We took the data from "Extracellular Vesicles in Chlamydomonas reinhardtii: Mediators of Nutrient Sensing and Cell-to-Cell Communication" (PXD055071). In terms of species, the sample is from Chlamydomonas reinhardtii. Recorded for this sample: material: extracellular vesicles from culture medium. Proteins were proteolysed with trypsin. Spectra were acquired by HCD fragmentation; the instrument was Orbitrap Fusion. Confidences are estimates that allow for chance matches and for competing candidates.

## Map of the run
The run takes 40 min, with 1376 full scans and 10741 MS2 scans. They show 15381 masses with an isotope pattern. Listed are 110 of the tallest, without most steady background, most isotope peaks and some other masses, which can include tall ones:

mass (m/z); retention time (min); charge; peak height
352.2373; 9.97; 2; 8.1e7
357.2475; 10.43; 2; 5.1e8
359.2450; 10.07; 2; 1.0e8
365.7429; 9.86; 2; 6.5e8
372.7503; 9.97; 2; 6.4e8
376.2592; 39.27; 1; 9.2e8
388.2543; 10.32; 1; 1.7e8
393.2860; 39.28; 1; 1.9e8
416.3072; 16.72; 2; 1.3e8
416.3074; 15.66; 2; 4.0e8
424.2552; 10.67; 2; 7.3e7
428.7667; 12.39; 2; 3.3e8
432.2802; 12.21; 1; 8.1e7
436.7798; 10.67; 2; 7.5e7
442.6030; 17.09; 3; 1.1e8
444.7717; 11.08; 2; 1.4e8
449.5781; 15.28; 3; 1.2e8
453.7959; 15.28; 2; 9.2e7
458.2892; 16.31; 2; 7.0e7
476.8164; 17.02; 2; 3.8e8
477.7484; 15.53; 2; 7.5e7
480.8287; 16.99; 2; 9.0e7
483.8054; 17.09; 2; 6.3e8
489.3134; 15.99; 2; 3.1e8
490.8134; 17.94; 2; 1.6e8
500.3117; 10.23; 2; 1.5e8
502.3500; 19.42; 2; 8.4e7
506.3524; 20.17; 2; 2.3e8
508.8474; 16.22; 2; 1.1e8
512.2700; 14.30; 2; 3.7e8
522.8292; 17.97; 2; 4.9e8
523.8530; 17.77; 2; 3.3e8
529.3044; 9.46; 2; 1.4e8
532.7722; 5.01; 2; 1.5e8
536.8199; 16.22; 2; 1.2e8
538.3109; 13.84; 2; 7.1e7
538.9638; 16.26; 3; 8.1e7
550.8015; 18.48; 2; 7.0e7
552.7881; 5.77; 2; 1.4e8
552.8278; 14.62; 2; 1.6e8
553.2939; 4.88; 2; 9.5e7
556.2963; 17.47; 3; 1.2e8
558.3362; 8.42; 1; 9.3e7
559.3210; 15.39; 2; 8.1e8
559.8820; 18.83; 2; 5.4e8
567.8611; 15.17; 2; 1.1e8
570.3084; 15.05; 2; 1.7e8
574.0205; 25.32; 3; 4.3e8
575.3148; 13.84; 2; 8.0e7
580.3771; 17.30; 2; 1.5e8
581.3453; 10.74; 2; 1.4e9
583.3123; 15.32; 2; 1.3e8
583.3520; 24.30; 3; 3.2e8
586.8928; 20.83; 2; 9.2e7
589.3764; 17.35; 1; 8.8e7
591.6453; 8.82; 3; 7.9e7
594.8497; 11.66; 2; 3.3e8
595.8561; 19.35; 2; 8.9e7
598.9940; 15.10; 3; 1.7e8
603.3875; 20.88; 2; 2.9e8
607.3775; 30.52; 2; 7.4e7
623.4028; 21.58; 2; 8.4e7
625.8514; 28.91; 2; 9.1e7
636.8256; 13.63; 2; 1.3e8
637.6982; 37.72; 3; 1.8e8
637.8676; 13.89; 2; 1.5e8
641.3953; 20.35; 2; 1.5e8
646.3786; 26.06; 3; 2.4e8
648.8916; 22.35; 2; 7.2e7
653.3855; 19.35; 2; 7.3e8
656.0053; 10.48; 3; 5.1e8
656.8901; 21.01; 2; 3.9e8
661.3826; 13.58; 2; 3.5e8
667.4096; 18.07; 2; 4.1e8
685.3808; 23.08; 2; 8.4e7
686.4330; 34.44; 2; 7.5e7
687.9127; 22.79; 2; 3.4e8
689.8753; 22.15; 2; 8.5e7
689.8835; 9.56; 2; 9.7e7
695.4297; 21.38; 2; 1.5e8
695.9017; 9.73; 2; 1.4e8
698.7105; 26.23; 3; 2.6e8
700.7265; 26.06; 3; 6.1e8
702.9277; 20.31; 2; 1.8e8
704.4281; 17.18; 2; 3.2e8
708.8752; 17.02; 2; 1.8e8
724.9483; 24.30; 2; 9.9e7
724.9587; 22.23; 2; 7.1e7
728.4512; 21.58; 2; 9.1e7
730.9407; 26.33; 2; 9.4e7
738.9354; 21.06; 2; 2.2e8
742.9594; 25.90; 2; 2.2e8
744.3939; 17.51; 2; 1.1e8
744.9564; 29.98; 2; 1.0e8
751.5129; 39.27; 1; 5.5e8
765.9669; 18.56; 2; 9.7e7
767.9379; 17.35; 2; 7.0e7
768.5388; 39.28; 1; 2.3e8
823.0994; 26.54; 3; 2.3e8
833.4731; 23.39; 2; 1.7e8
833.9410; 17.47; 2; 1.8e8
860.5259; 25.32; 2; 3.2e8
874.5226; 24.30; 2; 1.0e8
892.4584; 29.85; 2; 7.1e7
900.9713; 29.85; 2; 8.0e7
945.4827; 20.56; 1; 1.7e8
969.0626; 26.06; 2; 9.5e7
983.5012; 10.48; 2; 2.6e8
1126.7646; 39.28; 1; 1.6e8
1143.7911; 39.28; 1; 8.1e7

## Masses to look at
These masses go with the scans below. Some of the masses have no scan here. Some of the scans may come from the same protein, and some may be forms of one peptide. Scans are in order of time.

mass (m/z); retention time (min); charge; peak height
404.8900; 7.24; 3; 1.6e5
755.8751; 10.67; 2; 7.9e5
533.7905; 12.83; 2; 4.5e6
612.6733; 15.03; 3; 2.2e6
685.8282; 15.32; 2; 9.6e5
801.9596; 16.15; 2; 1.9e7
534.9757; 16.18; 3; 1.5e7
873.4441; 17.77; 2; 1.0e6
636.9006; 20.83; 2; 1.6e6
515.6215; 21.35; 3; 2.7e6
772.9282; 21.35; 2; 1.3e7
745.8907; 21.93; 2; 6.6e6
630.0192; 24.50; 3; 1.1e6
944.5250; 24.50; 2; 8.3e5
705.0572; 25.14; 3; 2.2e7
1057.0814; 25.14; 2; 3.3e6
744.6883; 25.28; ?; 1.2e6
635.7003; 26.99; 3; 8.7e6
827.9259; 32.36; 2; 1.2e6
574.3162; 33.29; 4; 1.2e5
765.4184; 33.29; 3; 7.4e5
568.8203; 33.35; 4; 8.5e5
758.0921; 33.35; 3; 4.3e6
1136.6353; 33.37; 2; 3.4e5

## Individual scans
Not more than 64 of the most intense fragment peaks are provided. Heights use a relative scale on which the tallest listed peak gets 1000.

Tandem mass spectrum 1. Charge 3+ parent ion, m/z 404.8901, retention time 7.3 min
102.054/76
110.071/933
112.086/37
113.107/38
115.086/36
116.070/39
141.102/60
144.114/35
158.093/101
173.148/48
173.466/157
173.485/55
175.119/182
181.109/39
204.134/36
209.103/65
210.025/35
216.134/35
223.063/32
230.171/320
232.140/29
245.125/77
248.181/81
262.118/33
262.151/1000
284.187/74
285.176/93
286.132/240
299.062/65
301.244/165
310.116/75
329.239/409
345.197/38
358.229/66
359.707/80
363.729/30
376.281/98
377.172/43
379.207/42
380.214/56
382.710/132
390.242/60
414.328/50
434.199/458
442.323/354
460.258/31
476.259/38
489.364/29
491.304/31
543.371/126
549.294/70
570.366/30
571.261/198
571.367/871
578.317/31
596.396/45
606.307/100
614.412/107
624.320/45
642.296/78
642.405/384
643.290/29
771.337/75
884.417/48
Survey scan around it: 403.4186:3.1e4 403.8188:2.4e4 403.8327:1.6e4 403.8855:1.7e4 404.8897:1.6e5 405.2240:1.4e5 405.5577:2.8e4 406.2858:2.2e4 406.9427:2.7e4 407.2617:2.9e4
Candidate sequences: {"(+229.16)-VIEAHGDSR": "confident, 99%"}
Interpreted peaks:
262.151 → y2
110.071 → immonium H
571.367 → b3
434.199 → y4
329.239 → b1
642.405 → b4
442.323 → b2
230.171 → whole tag
286.132 → y5^2
571.261 → y5
175.119 → y1
301.244 → a1
543.371 → a3
614.412 → a4
158.093 → y1-NH3
642.296 → y6
245.125 → y2-NH3
102.054 → immonium E
771.337 → y7
310.116 → internal HGD
209.103 → internal AH
414.328 → a2
884.417 → y8
181.109 → internal AH-CO
476.259 → b7^2
112.086 → immonium R-NH3

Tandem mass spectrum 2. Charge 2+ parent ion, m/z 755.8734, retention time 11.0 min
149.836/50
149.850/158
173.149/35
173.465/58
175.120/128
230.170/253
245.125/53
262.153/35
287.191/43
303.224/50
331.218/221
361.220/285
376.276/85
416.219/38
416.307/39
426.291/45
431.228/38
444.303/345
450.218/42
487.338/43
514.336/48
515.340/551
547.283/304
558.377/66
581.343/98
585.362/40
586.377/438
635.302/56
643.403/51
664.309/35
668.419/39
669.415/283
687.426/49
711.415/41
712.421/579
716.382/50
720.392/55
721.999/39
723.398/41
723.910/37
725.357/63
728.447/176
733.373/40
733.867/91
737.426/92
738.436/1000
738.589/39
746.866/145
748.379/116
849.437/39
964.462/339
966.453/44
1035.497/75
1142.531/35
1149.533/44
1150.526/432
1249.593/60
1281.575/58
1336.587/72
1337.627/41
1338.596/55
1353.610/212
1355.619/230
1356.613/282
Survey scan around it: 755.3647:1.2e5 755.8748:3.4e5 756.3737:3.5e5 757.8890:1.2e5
Candidate sequences: {"(+229.16)-GM(+31.99)QGLTDADVSR": "probable, 90%"}
Interpreted peaks:
1150.526 → b9
964.462 → b7
547.283 → y5
361.220 → y3
230.170 → whole tag
746.866 → p-H2O^2
175.120 → y1
748.379 → b5
1035.497 → b8
1249.593 → b10
635.302 → b4
720.392 → a5
245.125 → y2-NH3
287.191 → b1
450.218 → b2
849.437 → b6
262.153 → y2

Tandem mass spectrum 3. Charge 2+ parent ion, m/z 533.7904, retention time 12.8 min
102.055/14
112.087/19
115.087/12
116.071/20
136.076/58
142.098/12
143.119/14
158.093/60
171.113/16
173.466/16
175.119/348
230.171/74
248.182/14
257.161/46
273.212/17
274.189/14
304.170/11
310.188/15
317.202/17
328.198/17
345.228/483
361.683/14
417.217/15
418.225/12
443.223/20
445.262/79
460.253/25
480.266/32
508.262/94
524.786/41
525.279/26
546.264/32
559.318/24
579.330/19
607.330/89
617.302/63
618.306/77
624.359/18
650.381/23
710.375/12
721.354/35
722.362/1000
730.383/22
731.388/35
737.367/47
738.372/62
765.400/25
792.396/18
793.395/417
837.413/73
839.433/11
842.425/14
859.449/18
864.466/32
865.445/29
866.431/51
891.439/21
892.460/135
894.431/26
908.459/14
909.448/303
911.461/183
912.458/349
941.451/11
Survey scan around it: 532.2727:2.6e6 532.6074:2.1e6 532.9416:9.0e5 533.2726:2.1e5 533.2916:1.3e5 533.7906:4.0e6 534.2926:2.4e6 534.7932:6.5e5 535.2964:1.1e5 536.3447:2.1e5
Candidate sequences: {"(+229.16)-DYVDAVR": "probable, 95%"}
Interpreted peaks:
722.362 → b4
345.228 → y3
793.395 → b5
175.119 → y1
892.460 → b6
508.262 → b2
607.330 → b3
230.171 → whole tag
158.093 → y1-NH3
136.076 → immonium Y
257.161 → y2-NH3
524.786 → p-H2O^2
864.466 → a6
480.266 → a2
525.279 → p-NH3^2
460.253 → y4
765.400 → a5
559.318 → y5
443.223 → y4-NH3
579.330 → a3
112.087 → immonium R-NH3
328.198 → y3-NH3
317.202 → a1
171.113 → internal AV
274.189 → y2
143.119 → internal AV-CO

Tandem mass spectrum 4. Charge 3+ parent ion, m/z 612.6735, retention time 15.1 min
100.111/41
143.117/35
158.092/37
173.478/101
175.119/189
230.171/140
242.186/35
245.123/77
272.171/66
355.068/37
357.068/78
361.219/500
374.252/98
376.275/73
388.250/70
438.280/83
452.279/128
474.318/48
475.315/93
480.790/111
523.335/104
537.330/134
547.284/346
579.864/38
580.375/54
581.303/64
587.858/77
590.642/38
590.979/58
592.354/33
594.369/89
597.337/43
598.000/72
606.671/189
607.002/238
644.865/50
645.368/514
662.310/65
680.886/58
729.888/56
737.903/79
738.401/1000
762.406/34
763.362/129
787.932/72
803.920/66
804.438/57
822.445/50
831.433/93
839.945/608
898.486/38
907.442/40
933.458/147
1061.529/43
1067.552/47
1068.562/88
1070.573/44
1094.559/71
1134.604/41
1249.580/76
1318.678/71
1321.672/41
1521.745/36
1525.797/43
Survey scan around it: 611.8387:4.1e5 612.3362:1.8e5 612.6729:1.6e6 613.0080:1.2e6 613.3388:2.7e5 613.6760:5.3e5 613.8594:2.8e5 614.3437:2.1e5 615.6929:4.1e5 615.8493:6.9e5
Against scan 2, this peptide measures about 325.27 Da heavier. Recurring here: scan 2's y1, y3 and y5.
Candidate sequences: {"(+229.16)-K(+229.16)GMQGLTDADVSR": "confident, 99%"}
Interpreted peaks:
738.401 → b10^2
645.368 → b8^2
361.219 → y3
547.284 → y5
607.002 → p-NH3^3
175.119 → y1
606.671 → p-H2O^3
933.458 → y9
230.171 → whole tag
537.330 → b6^2
763.362 → y7
452.279 → b4^2
480.790 → b5^2
245.123 → y2-NH3
587.858 → b7^2
1249.580 → y12
787.932 → b11^2
388.250 → b3^2
662.310 → y6
680.886 → b9^2
729.888 → b10-NH3^2
822.445 → b12-H2O^2
1061.529 → y10
158.092 → y1-NH3

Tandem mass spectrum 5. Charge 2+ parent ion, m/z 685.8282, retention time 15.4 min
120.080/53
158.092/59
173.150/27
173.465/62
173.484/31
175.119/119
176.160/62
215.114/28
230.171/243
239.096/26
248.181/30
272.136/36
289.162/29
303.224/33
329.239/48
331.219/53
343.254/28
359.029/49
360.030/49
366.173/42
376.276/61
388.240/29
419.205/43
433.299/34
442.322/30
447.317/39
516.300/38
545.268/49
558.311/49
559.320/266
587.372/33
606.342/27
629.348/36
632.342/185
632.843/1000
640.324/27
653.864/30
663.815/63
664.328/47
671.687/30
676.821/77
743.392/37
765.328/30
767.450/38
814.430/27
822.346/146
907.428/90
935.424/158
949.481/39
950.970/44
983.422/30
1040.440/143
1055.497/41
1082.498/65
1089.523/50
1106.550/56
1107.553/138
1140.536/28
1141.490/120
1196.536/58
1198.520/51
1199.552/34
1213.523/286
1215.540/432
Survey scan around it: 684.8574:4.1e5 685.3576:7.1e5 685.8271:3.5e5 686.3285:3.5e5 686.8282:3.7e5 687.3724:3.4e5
Candidate sequences: {"(+229.16)-TGGC(+57.02)C(+57.02)GLFGGR": "confident, 99%"}
Interpreted peaks:
230.171 → whole tag
935.424 → b7
822.346 → b6
1040.440 → y10
175.119 → y1
907.428 → a7
676.821 → p-H2O^2
1082.498 → b8
158.092 → y1-NH3
1196.536 → b10
120.080 → immonium F
331.219 → b1
419.205 → y4-NH3
272.136 → y3-NH3
303.224 → a1
983.422 → y9
765.328 → b5
289.162 → y3
388.240 → b2
215.114 → y2-NH3
606.342 → y6

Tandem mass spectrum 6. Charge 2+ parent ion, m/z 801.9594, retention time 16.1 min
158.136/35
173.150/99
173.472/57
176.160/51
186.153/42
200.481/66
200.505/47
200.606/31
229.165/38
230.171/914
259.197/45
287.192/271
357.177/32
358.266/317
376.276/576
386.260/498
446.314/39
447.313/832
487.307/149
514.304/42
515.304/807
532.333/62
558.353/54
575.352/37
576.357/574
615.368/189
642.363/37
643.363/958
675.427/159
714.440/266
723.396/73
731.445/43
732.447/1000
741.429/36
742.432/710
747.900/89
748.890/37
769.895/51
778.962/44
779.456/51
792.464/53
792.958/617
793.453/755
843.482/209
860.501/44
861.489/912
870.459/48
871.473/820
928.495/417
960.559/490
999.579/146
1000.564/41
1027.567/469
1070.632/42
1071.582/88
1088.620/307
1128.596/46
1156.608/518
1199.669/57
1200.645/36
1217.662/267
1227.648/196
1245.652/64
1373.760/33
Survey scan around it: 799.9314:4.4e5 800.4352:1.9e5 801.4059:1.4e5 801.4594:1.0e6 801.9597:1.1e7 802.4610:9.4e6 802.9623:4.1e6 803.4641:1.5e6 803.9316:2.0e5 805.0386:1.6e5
Candidate sequences: {"(+229.16)-GVEQVEGVEAK(+229.16)": "confident, 99%"}
Interpreted peaks:
732.447 → y5
643.363 → b4
230.171 → whole tag
861.489 → y6
447.313 → y2
871.473 → b6
515.304 → b3
793.453 → p-NH3^2
742.432 → b5
792.958 → p-H2O^2
376.276 → y1
576.357 → y3
1156.608 → b9
386.260 → b2
960.559 → y7
1027.567 → b8
928.495 → b7
358.266 → a2
1088.620 → y8
287.192 → b1
1217.662 → y9
714.440 → y5-H2O
843.482 → y6-H2O
1227.648 → b10
615.368 → a4
675.427 → y4
487.307 → a3
1071.582 → y8-NH3
259.197 → a1
1200.645 → y9-NH3
357.177 → internal VEQ

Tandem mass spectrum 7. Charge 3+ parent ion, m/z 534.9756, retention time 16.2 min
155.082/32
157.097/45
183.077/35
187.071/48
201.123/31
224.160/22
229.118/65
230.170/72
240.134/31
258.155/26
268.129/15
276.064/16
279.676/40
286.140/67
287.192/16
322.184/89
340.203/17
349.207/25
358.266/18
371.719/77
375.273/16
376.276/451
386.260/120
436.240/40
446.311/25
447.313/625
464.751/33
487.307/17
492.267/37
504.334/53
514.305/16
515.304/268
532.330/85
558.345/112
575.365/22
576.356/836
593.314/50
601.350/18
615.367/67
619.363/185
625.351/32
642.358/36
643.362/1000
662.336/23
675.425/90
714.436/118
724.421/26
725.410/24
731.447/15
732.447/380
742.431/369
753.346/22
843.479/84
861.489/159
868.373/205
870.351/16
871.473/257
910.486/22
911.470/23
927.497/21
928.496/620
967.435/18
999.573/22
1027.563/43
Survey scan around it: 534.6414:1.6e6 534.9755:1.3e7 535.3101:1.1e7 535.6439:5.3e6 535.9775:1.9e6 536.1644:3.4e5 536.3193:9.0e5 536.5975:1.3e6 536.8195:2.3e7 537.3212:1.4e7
Same neutral mass as scan 6, in a different charge state and at about the same time. The peaks in common include scan 6's b7, b8, y1, y2, y3, y4, y5 and y6.
Candidate sequences: {"(+229.16)-GVEQVEGVEAK(+229.16)": "confident, 99%"}
Interpreted peaks:
643.362 → b4
576.356 → y3
447.313 → y2
928.496 → b7
376.276 → y1
732.447 → y5
742.431 → b5
515.304 → b3
871.473 → b6
861.489 → y6
386.260 → b2
714.436 → y5-H2O
558.345 → y3-H2O
675.425 → y4
843.479 → y6-H2O
230.170 → whole tag
615.367 → a4
286.140 → internal VEG
229.118 → internal VE
187.071 → internal EG
157.097 → internal GV
1027.563 → b8
279.676 → y3-H2O^2
625.351 → b4-H2O
201.123 → internal VE-CO
724.421 → b5-H2O
725.410 → b5-NH3
911.470 → b7-NH3
999.573 → a8
910.486 → b7-H2O
224.160 → y2^2
358.266 → a2
487.307 → a3
287.192 → b1
268.129 → internal VEG-H2O

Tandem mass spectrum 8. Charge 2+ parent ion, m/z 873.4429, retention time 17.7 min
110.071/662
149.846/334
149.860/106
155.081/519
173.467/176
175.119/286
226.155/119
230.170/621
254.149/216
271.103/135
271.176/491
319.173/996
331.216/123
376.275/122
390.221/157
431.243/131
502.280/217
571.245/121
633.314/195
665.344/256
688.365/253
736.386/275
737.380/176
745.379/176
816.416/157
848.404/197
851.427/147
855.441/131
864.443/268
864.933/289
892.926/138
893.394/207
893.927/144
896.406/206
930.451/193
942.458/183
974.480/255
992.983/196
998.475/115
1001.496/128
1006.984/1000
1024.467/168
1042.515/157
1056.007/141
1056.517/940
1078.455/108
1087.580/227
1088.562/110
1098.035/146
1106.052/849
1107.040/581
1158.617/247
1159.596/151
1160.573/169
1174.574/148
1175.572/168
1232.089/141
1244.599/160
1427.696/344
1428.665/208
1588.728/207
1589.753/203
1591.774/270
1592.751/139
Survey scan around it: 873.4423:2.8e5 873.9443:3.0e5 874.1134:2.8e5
Candidate sequences: {"(+229.16)-GGSAWGAGTLAGPDGSR": "confident, 99%"}
Interpreted peaks:
319.173 → y3
230.170 → whole tag
1427.696 → b14
864.933 → p-NH3^2
175.119 → y1
864.443 → p-H2O^2
974.480 → b9
688.365 → b5
1158.617 → b11
1087.580 → b10
502.280 → b4
930.451 → y10
745.379 → b6
1244.599 → y13
816.416 → b7
855.441 → b8-H2O
431.243 → b3
1001.496 → y11
571.245 → y6-NH3

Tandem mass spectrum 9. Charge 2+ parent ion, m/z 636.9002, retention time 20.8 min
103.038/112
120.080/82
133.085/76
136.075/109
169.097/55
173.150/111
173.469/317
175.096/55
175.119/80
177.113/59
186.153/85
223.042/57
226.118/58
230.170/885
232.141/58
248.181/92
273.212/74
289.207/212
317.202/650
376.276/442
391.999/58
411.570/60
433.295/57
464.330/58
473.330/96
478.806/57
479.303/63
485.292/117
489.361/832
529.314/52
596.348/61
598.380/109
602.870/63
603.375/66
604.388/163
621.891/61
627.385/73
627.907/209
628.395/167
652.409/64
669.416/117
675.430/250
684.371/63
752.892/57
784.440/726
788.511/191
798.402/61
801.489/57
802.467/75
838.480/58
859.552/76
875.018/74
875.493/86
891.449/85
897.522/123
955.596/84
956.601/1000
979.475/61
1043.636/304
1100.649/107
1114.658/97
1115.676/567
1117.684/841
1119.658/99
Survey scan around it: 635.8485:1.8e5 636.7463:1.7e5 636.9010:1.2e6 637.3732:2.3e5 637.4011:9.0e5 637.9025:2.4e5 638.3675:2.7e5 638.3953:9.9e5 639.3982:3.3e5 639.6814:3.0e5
Candidate sequences: {"(+229.16)-SPALADIK(+229.16)": "confident, 99%"}
Interpreted peaks:
956.601 → y7
230.170 → whole tag
489.361 → y2
784.440 → b6
317.202 → b1
376.276 → y1
675.430 → y4
289.207 → a1
627.907 → p-H2O^2
788.511 → y5
628.395 → p-NH3^2
604.388 → y3
897.522 → b7
669.416 → b5
485.292 → b3
598.380 → b4
859.552 → y6
479.303 → y7^2 13C
478.806 → y7^2
169.097 → internal PA

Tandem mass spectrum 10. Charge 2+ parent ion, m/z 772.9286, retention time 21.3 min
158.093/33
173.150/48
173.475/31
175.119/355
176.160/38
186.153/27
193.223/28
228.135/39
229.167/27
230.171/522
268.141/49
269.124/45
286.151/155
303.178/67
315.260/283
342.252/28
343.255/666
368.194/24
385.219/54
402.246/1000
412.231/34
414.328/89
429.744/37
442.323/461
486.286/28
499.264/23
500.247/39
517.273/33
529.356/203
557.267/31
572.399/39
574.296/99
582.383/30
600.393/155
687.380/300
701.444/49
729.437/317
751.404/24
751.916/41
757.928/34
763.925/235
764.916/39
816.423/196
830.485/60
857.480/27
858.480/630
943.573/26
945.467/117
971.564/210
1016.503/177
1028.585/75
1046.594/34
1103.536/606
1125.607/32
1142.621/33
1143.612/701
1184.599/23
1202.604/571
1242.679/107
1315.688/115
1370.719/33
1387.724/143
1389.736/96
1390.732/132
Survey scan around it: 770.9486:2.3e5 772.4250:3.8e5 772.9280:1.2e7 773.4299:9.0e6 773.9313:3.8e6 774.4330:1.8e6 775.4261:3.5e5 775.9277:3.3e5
Candidate sequences: {"(+229.16)-LVSAEEIGDVQR": "confident, 99%"}
Interpreted peaks:
402.246 → y3
1143.612 → b9
343.255 → b1
858.480 → b6
1103.536 → y10
1202.604 → y11
230.171 → whole tag
442.323 → b2
175.119 → y1
729.437 → b5
687.380 → y6
315.260 → a1
763.925 → p-H2O^2
971.564 → b7
529.356 → b3
816.423 → y7
1016.503 → y9
286.151 → y2-NH3
600.393 → b4
945.467 → y8
1242.679 → b10
574.296 → y5
414.328 → a2
1028.585 → b8
303.178 → y2
830.485 → a6
385.219 → y3-NH3
701.444 → a5
500.247 → y4-NH3
572.399 → a4
228.135 → internal VQ
517.273 → y4
158.093 → y1-NH3
1125.607 → b9-H2O
557.267 → y5-NH3
582.383 → b4-H2O
943.573 → a7
1184.599 → y11-H2O
499.264 → y4-H2O

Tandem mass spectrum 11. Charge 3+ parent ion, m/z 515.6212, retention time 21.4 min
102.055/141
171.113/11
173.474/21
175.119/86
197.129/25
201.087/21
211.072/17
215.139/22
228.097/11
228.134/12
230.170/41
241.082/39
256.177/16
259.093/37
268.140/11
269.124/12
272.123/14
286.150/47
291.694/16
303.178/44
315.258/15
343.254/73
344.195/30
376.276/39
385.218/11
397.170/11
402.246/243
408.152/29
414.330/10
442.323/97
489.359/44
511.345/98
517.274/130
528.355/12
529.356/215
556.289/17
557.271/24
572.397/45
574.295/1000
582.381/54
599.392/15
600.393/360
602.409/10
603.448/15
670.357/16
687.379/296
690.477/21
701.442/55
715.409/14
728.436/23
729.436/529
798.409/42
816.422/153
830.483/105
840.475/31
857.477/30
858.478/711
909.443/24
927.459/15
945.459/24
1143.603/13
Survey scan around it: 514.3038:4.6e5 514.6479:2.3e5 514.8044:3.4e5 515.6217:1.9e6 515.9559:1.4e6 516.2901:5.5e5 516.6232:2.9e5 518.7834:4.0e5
Same neutral mass as scan 10, at another charge and at about the same time. The peaks in common include that scan's y1, y2, y3, y4, y5, y6, y7 and y8.
Candidate sequences: {"(+229.16)-LVSAEEIGDVQR": "confident, 99%"}
Interpreted peaks:
574.295 → y5
858.478 → b6
729.436 → b5
600.393 → b4
687.379 → y6
402.246 → y3
529.356 → b3
816.422 → y7
102.055 → immonium E
517.274 → y4
830.483 → a6
511.345 → b3-H2O
442.323 → b2
175.119 → y1
343.254 → b1
701.442 → a5
582.381 → b4-H2O
286.150 → y2-NH3
572.397 → a4
303.178 → y2
798.409 → y7-H2O
230.170 → whole tag
241.082 → internal EE-H2O
259.093 → internal EE
840.475 → b6-H2O
344.195 → y6^2
945.459 → y8
557.271 → y5-NH3
201.087 → internal AE
556.289 → y5-H2O
670.357 → y6-NH3
927.459 → y8-H2O
315.258 → a1
272.123 → internal GDV
1143.603 → b9
228.134 → internal VQ
385.218 → y3-NH3
171.113 → internal IG
414.330 → a2

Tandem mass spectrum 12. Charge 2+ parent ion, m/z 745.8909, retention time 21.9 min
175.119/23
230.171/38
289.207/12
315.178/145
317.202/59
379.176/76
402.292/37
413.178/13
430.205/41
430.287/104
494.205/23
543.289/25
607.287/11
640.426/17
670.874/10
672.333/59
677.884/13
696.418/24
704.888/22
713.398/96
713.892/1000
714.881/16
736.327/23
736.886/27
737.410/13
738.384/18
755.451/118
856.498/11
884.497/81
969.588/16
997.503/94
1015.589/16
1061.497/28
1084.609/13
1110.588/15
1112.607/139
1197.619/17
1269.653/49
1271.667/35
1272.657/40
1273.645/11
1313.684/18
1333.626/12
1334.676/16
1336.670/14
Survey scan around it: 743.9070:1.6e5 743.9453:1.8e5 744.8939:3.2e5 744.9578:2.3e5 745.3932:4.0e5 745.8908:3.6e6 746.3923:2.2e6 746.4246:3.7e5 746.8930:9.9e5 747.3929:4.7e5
Candidate sequences: {"(+229.16)-SLPLDEIN(+0.98)GM(+15.99)R": "confident, 99%"}
Interpreted peaks:
713.892 → p-CH4SO^2
315.178 → y3-CH4SO
1112.607 → b8
755.451 → b5
430.287 → b2
884.497 → b6
379.176 → y3
317.202 → b1
672.333 → y6-CH4SO
430.205 → y4-CH4SO
230.171 → whole tag
402.292 → a2
1061.497 → y9
736.886 → p-H2O^2
543.289 → y5-CH4SO
175.119 → y1
494.205 → y4
736.327 → y6
640.426 → b4
1084.609 → a8
289.207 → a1
607.287 → y5
856.498 → a6

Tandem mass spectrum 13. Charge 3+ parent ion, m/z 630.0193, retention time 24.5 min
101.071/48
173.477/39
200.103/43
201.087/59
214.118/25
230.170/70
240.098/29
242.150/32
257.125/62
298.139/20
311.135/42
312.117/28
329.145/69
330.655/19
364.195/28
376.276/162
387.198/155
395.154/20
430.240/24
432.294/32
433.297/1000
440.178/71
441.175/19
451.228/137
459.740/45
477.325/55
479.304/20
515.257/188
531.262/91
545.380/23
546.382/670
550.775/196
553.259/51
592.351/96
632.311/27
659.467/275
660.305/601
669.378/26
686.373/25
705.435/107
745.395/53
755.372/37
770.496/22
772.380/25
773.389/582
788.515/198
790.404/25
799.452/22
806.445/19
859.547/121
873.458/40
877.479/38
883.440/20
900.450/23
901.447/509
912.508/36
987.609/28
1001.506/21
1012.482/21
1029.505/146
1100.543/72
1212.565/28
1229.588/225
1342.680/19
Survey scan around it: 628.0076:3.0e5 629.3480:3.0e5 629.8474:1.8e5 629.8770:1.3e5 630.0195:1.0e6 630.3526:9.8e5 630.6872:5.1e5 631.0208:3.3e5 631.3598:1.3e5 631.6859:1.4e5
Candidate sequences: {"(+229.16)-GEDELQQAEILGK(+229.16)": "confident, 99%"}
Interpreted peaks:
433.297 → y2
546.382 → y3
660.305 → b4
773.389 → b5
901.447 → b6
659.467 → y4
1229.588 → b9
788.515 → y5
376.276 → y1
1029.505 → b7
859.547 → y6
531.262 → b3
1100.543 → b8
230.170 → whole tag
329.145 → internal QAE
257.125 → internal QQ
201.087 → internal AE
745.395 → a5
101.071 → immonium Q
200.103 → internal QA
311.135 → internal QAE-H2O
873.458 → a6
755.372 → b5-H2O
242.150 → internal LQ
1212.565 → b9-NH3
987.609 → y7
632.311 → a4
770.496 → y5-H2O
1001.506 → a7
1012.482 → b7-NH3
883.440 → b6-H2O
1342.680 → b10

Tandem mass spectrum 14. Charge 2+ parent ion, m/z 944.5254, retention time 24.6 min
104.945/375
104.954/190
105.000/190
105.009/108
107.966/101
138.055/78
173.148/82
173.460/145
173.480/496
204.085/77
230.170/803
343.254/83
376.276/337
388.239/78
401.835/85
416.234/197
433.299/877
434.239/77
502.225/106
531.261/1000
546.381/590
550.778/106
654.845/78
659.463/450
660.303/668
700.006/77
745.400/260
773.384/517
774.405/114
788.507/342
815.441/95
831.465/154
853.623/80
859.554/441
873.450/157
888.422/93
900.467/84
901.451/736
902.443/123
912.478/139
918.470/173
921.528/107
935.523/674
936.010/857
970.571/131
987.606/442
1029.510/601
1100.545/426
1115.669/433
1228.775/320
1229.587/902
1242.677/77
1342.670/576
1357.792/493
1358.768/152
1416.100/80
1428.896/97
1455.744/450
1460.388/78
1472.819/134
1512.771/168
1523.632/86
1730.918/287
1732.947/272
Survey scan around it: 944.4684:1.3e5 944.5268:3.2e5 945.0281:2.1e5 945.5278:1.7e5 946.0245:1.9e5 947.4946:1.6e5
The same neutral mass as scan 13, in a different charge state and at about the same time. The peaks in common include scan 13's b10, y1, y2, y3, y4, y5, y6 and y7.
Candidate sequences: {"(+229.16)-GEDELQQAEILGK(+229.16)": "confident, 99%"}
Interpreted peaks:
531.261 → b3
1229.587 → b9
433.299 → y2
936.010 → p-NH3^2
230.170 → whole tag
901.451 → b6
935.523 → p-H2O^2
660.303 → b4
1029.510 → b7
546.381 → y3
1342.670 → b10
773.384 → b5
1357.792 → y10
1455.744 → b11
659.463 → y4
987.606 → y7
859.554 → y6
1115.669 → y8
1100.545 → b8
788.507 → y5
376.276 → y1
416.234 → b2
1512.771 → b12
873.450 → a6
1472.819 → y11
970.571 → y7-NH3
388.239 → a2

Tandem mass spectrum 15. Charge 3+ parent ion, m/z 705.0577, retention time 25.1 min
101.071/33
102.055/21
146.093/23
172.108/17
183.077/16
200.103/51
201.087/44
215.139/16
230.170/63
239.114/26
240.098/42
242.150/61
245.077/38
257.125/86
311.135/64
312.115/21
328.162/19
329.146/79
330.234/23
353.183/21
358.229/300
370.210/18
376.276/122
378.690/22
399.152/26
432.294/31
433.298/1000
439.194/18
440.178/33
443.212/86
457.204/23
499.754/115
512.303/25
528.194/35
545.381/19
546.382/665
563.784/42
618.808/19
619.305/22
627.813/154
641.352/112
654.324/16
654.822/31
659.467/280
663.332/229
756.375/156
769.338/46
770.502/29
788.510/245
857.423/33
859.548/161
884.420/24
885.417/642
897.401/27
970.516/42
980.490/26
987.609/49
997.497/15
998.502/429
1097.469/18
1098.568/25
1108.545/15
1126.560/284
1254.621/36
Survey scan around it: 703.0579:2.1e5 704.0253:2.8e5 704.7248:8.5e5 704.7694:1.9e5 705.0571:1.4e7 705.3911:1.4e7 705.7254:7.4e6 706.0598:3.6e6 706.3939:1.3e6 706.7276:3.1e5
Relative to scan 14, this peptide measures about 225.12 Da heavier. The peaks in common include scan 14's y1, y2, y3, y4, y5, y6 and y7. Shifted by that mass: scan 14's b2 to 641.352 (b4 here), b3 to 756.375 (b5 here), b4 to 885.417 (b6 here), b5 to 998.502 (b7 here), b6 to 1126.560 (b8 here).
Candidate sequences: {"(+229.16)-QPGEDELQQAEILGK(+229.16)": "confident, 99%"}
Interpreted peaks:
433.298 → y2
546.382 → y3
885.417 → b6
998.502 → b7
358.229 → b1
1126.560 → b8
659.467 → y4
788.510 → y5
859.548 → y6
756.375 → b5
376.276 → y1
641.352 → b4
257.125 → internal QQ
329.146 → internal QAE
311.135 → internal QAE-H2O
230.170 → whole tag
242.150 → internal LQ
200.103 → internal QA
987.609 → y7
201.087 → internal AE
245.077 → internal ED
1254.621 → b9
528.194 → internal PGEDE
857.423 → a6
101.071 → immonium Q
770.502 → y5-H2O
399.152 → internal PGED
980.490 → b7-H2O
512.303 → b3
1098.568 → a8
330.234 → y4^2
457.204 → internal QQAE
102.055 → immonium E
328.162 → internal QQA
370.210 → internal LQQ
172.108 → internal QA-CO
183.077 → internal AE-H2O
1108.545 → b8-H2O

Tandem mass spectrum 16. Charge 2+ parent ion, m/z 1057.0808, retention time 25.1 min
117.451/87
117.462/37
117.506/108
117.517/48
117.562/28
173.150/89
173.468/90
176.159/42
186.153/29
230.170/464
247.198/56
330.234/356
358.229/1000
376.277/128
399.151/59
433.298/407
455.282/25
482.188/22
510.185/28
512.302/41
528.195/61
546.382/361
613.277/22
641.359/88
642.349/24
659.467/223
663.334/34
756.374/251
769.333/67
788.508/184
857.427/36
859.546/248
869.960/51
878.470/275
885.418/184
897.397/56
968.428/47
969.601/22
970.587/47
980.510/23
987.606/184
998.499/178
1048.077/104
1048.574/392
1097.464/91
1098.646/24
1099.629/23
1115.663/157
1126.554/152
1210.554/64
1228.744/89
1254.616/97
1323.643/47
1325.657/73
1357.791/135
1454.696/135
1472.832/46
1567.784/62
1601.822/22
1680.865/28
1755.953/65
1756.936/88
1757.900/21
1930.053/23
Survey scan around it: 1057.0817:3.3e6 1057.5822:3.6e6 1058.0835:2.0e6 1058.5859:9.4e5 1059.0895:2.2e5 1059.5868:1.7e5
Same neutral mass as scan 15, at another charge and at about the same time. The peaks in common include scan 15's b9, y1, y2, y3, y4, y5, y6 and y7.
Candidate sequences: {"(+229.16)-QPGEDELQQAEILGK(+229.16)": "confident, 99%"}
Interpreted peaks:
358.229 → b1
230.170 → whole tag
433.298 → y2
1048.574 → p-NH3^2
546.382 → y3
330.234 → a1
878.470 → y14^2
756.374 → b5
859.546 → y6
659.467 → y4
987.606 → y7
788.508 → y5
885.418 → b6
998.499 → b7
1115.663 → y8
1126.554 → b8
1454.696 → b11
1357.791 → y10
376.277 → y1
1048.077 → p-H2O^2
1254.616 → b9
1228.744 → y9
1325.657 → b10
1567.784 → b12
528.195 → internal PGEDE
399.151 → internal PGED
869.960 → y14-NH3^2
512.302 → b3
857.427 → a6
1680.865 → b13
455.282 → b2
1098.646 → y8-NH3
969.601 → y7-H2O

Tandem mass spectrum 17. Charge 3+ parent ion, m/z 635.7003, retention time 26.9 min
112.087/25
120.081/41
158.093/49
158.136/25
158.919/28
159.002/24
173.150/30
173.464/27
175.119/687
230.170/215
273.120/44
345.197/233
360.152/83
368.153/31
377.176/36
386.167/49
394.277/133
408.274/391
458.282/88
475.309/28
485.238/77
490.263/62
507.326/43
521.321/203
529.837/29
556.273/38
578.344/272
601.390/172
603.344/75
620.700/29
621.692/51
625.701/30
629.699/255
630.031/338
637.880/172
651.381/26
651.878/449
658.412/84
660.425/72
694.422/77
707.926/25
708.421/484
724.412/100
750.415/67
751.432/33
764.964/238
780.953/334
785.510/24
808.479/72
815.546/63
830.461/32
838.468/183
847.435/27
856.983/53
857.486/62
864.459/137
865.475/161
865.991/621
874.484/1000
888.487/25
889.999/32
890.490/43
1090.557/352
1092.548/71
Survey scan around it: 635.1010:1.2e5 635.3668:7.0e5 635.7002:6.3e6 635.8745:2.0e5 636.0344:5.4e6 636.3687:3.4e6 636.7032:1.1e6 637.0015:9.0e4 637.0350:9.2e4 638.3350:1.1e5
Candidate sequences: {"(+229.16)-DLK(+229.16)PENFLLSDR": "confident, 99%"}
Interpreted peaks:
175.119 → y1
865.991 → b11^2
708.421 → b8^2
651.878 → b7^2
408.274 → b3^2
1090.557 → y9
630.031 → p-NH3^3
780.953 → y11^2
578.344 → b6^2
629.699 → p-H2O^3
764.964 → b9^2
345.197 → b1
230.170 → whole tag
521.321 → b5^2
864.459 → y7
724.412 → y10^2
458.282 → b2
360.152 → y3-NH3
603.344 → y5
808.479 → b10^2
750.415 → y6
815.546 → b3
857.486 → b11-NH3^2
490.263 → y4
856.983 → b11-H2O^2
158.093 → y1-NH3
273.120 → y2-NH3
120.081 → immonium F
377.176 → y3
847.435 → y7-NH3
112.087 → immonium R-NH3

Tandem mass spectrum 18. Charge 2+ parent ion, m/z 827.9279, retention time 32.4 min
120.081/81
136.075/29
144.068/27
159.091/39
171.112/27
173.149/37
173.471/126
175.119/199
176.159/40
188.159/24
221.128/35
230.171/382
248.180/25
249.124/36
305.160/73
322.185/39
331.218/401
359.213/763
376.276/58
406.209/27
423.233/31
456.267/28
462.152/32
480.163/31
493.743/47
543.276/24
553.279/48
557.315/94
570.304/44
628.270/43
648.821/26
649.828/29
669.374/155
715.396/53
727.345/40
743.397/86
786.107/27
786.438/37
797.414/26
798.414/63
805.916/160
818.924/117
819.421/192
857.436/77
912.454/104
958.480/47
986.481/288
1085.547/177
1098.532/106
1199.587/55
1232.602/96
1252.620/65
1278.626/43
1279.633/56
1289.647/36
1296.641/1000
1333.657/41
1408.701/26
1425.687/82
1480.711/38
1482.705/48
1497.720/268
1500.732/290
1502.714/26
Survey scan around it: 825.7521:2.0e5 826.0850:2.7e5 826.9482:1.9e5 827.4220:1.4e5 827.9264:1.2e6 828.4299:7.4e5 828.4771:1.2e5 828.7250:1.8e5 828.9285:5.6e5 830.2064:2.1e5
Candidate sequences: {"(+229.16)-EPTWNEVFTFR": "confident, 99%"}
Interpreted peaks:
1296.641 → y10
359.213 → b1
331.218 → a1
230.171 → whole tag
986.481 → b6
175.119 → y1
819.421 → p-NH3^2
1085.547 → b7
669.374 → y5
818.924 → p-H2O^2
1098.532 → y8
912.454 → y7
1232.602 → b8
557.315 → b3
743.397 → b4
120.081 → immonium F
857.436 → b5
305.160 → y2-NH3
798.414 → y6
1279.633 → y10-H2O 13C
1199.587 → y9
715.396 → a4
553.279 → y4-NH3
958.480 → a6
570.304 → y4
1278.626 → y10-H2O
628.270 → internal PTWNE
1333.657 → b9
727.345 → internal PTWNEV
159.091 → immonium W
322.185 → y2
1480.711 → b10
249.124 → internal FT
221.128 → internal FT-CO
423.233 → y3
456.267 → b2
406.209 → y3-NH3
648.821 → y10^2

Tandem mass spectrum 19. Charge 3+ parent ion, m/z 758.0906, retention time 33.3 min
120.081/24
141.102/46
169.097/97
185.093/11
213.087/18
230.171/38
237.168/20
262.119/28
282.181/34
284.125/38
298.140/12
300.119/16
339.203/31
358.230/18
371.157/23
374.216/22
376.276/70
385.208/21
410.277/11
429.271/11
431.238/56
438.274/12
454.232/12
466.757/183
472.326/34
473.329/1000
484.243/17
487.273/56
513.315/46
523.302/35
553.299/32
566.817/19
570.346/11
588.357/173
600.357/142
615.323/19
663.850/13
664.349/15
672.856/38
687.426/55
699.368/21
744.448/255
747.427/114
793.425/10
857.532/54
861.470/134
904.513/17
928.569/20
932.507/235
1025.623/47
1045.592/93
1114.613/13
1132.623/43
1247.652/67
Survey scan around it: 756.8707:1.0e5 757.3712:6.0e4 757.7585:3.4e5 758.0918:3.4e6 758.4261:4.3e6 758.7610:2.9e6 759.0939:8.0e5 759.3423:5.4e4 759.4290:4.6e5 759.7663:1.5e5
Candidate sequences: {"(+229.16)-QELFNALSDPALGVDPK(+229.16)": "confident, 99%"}
Interpreted peaks:
473.329 → y2
744.448 → y5
932.507 → b6
588.357 → y3
600.357 → b3
861.470 → b5
747.427 → b4
169.097 → internal PA
1045.592 → b7
376.276 → y1
1247.652 → b9
487.273 → b2
687.426 → y4
857.532 → y6
1025.623 → y8
141.102 → internal PA-CO
513.315 → y8^2
1132.623 → b8
230.171 → whole tag
284.125 → internal DPA
282.181 → internal PAL
553.299 → internal PALGVD
339.203 → internal PALG
262.119 → internal FN
120.081 → immonium F
371.157 → internal SDPA
385.208 → internal LGVD
928.569 → y7
237.168 → y2^2
358.230 → b1
213.087 → internal DP
904.513 → a6
300.119 → internal SDP
1114.613 → b8-H2O
438.274 → internal PALGV
570.346 → y3-H2O
429.271 → y6^2
185.093 → internal DP-CO

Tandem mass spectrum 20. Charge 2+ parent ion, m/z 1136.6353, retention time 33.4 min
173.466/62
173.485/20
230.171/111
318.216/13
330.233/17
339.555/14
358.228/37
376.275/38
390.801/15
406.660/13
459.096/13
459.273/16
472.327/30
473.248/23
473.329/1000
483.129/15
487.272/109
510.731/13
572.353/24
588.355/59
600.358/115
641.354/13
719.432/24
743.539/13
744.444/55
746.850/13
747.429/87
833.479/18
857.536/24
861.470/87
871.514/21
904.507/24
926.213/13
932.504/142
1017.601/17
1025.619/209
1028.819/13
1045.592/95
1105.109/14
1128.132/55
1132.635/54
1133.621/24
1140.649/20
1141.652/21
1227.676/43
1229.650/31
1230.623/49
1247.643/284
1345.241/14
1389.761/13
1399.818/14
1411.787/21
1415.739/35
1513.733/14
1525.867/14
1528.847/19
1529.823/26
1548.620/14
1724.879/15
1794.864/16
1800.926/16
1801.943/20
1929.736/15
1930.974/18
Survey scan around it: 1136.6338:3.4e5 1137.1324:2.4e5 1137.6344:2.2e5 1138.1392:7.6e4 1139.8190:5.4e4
The same neutral mass as scan 19, in a different charge state and at about the same time. Recurring here: that scan's b8, b9, y1, y2, y3, y5, y6 and y8.
Candidate sequences: {"(+229.16)-QELFNALSDPALGVDPK(+229.16)": "confident, 99%"}
Interpreted peaks:
473.329 → y2
1247.643 → b9
1025.619 → y8
932.504 → b6
600.358 → b3
230.171 → whole tag
487.272 → b2
1045.592 → b7
747.429 → b4
861.470 → b5
588.355 → y3
744.444 → y5
1128.132 → p-NH3^2
1132.635 → b8
1230.623 → b9-NH3
1227.676 → y10
376.275 → y1
358.228 → b1
1415.739 → b11
1229.650 → b9-H2O
572.353 → a3
857.536 → y6
904.507 → a6
719.432 → a4
1411.787 → y12
1141.652 → y9 13C
1140.649 → y9
1528.847 → b12
330.233 → a1
459.273 → a2
1525.867 → y13

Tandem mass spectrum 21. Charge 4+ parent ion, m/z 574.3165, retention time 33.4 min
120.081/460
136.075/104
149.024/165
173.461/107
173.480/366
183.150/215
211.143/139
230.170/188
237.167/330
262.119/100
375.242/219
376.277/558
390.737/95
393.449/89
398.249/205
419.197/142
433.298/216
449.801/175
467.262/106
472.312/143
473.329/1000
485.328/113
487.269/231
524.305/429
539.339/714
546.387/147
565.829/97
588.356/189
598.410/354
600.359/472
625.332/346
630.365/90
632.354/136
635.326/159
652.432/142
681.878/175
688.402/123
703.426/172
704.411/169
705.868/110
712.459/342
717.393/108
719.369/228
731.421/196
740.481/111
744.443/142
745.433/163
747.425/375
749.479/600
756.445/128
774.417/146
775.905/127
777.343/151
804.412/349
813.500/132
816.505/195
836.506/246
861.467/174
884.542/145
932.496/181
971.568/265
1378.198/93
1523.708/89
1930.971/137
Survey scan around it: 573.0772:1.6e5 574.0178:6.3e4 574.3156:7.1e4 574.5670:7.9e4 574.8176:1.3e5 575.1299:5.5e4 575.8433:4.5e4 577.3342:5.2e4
Compared with scan 20, this peptide measures about 21.98 Da heavier. The peaks in common include that scan's b3, b4, b5, b6, y1, y2, y3 and y5.
Candidate sequences: {"(+229.16)-QELFNALSDPALGVDPK(+229.16) + a sodium ion in place of a proton (+21.982 Da) (site open)": "probable, 90%"}
Interpreted peaks:
473.329 → y2
376.277 → y1
600.359 → b3
120.081 → immonium F
747.425 → b4
625.332 → y10^2
237.167 → y2^2
487.269 → b2
588.356 → y3
230.170 → whole tag
932.496 → b6
681.878 → y11^2
861.467 → b5
774.417 → y13^2
744.443 → y5
717.393 → y12^2

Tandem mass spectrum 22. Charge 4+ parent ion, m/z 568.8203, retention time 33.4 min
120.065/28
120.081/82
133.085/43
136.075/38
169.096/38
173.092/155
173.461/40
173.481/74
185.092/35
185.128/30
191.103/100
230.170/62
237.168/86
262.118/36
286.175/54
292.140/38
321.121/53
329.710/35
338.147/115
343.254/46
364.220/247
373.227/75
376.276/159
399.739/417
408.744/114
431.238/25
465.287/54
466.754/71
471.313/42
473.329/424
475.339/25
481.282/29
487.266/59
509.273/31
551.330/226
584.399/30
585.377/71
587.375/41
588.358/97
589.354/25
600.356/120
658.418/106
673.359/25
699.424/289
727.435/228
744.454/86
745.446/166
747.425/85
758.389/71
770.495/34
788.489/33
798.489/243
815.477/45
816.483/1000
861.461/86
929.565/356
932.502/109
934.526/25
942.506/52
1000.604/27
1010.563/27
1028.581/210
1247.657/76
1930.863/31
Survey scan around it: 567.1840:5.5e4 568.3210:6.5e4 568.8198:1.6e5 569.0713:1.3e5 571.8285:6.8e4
Same neutral mass as scan 19, in a different charge state and at about the same time. Recurring here: that scan's b5, b6, b9, y1, y2, y2^2, y3 and y5.
Candidate sequences: {"(+229.16)-QELFNALSDPALGVDPK(+229.16)": "confident, 99%"}
Interpreted peaks:
473.329 → y2
1028.581 → b7-NH3
376.276 → y1
600.356 → b3
932.502 → b6
588.358 → y3
744.454 → y5
861.461 → b5
237.168 → y2^2
747.425 → b4
120.081 → immonium F
1247.657 → b9
230.170 → whole tag
487.266 → b2

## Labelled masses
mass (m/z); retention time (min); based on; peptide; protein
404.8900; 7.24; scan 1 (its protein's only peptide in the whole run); (+229.16)-VIEAHGDSR; Prolyl endopeptidase (A0A2K3CNQ9) (rests on one peptide)
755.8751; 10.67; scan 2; (+229.16)-GM(+31.99)QGLTDADVSR; Uncharacterized protein (A8IPQ9)
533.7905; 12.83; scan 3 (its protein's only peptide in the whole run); (+229.16)-DYVDAVR; ADP-ribosylglycohydrolase (A0A2K3D8I0) (rests on one peptide)
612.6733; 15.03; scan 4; (+229.16)-K(+229.16)GMQGLTDADVSR; Uncharacterized protein (A8IPQ9)
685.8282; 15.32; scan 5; (+229.16)-TGGC(+57.02)C(+57.02)GLFGGR; Uncharacterized protein (A0A2K3CNU2)
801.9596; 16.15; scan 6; (+229.16)-GVEQVEGVEAK(+229.16); NAD(P)H dehydrogenase (quinone) (Q19VH5)
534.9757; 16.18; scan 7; (+229.16)-GVEQVEGVEAK(+229.16); NAD(P)H dehydrogenase (quinone) (Q19VH5)
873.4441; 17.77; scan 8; (+229.16)-GGSAWGAGTLAGPDGSR; NAD(P)H dehydrogenase (quinone) (Q19VH5)
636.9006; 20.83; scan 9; (+229.16)-SPALADIK(+229.16); Uncharacterized protein (A0A2K3CNU2)
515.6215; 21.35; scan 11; (+229.16)-LVSAEEIGDVQR; Uncharacterized protein (A8IPQ9)
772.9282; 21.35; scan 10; (+229.16)-LVSAEEIGDVQR; Uncharacterized protein (A8IPQ9)
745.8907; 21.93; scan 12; (+229.16)-SLPLDEIN(+0.98)GM(+15.99)R; Uncharacterized protein (A8IPQ9)
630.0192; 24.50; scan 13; (+229.16)-GEDELQQAEILGK(+229.16); NAD(P)H dehydrogenase (quinone) (Q19VH5)
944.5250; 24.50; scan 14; (+229.16)-GEDELQQAEILGK(+229.16); NAD(P)H dehydrogenase (quinone) (Q19VH5)
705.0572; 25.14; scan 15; (+229.16)-QPGEDELQQAEILGK(+229.16); NAD(P)H dehydrogenase (quinone) (Q19VH5)
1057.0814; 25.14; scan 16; (+229.16)-QPGEDELQQAEILGK(+229.16); NAD(P)H dehydrogenase (quinone) (Q19VH5)
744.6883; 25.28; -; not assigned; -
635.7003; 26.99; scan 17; (+229.16)-DLK(+229.16)PENFLLSDR; Uncharacterized protein (A8IPQ9)
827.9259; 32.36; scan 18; (+229.16)-EPTWNEVFTFR; Uncharacterized protein (A8IPQ9)
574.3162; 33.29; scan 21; (+229.16)-QELFNALSDPALGVDPK(+229.16) with a sodium ion in place of a proton (+21.982 Da); the site is not settled; Uncharacterized protein (A8IPQ9)
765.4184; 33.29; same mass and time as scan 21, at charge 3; (+229.16)-QELFNALSDPALGVDPK(+229.16) and a sodium ion in place of a proton (+21.982 Da), position not fixed by the fragments; Uncharacterized protein (A8IPQ9)
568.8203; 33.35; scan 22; (+229.16)-QELFNALSDPALGVDPK(+229.16); Uncharacterized protein (A8IPQ9)
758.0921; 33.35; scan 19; (+229.16)-QELFNALSDPALGVDPK(+229.16); Uncharacterized protein (A8IPQ9)
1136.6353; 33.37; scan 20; (+229.16)-QELFNALSDPALGVDPK(+229.16); Uncharacterized protein (A8IPQ9)

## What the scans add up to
- Scans 2, 4, 10, 11, 12, 17, 18, 19, 20, 21 and 22: 7 peptides of Uncharacterized protein (CHLRE_17g705000v5, A8IPQ9). These scans cover residues 57-67, 207-218, 295-306, 468-478, 504-516 and 568-584 of its 613 residues.
- Scans 5 and 9: 2 peptides of Uncharacterized protein (CHLRE_17g699050v5, A0A2K3CNU2). These scans cover residues 138-148 and 154-161 of its 1268 residues.
- Scans 6, 7, 8, 13, 14, 15 and 16: 4 peptides of NAD(P)H dehydrogenase (quinone) (CHLRE_10g456100v5, Q19VH5). These scans cover residues 25-35 and 159-190 of its 201 residues.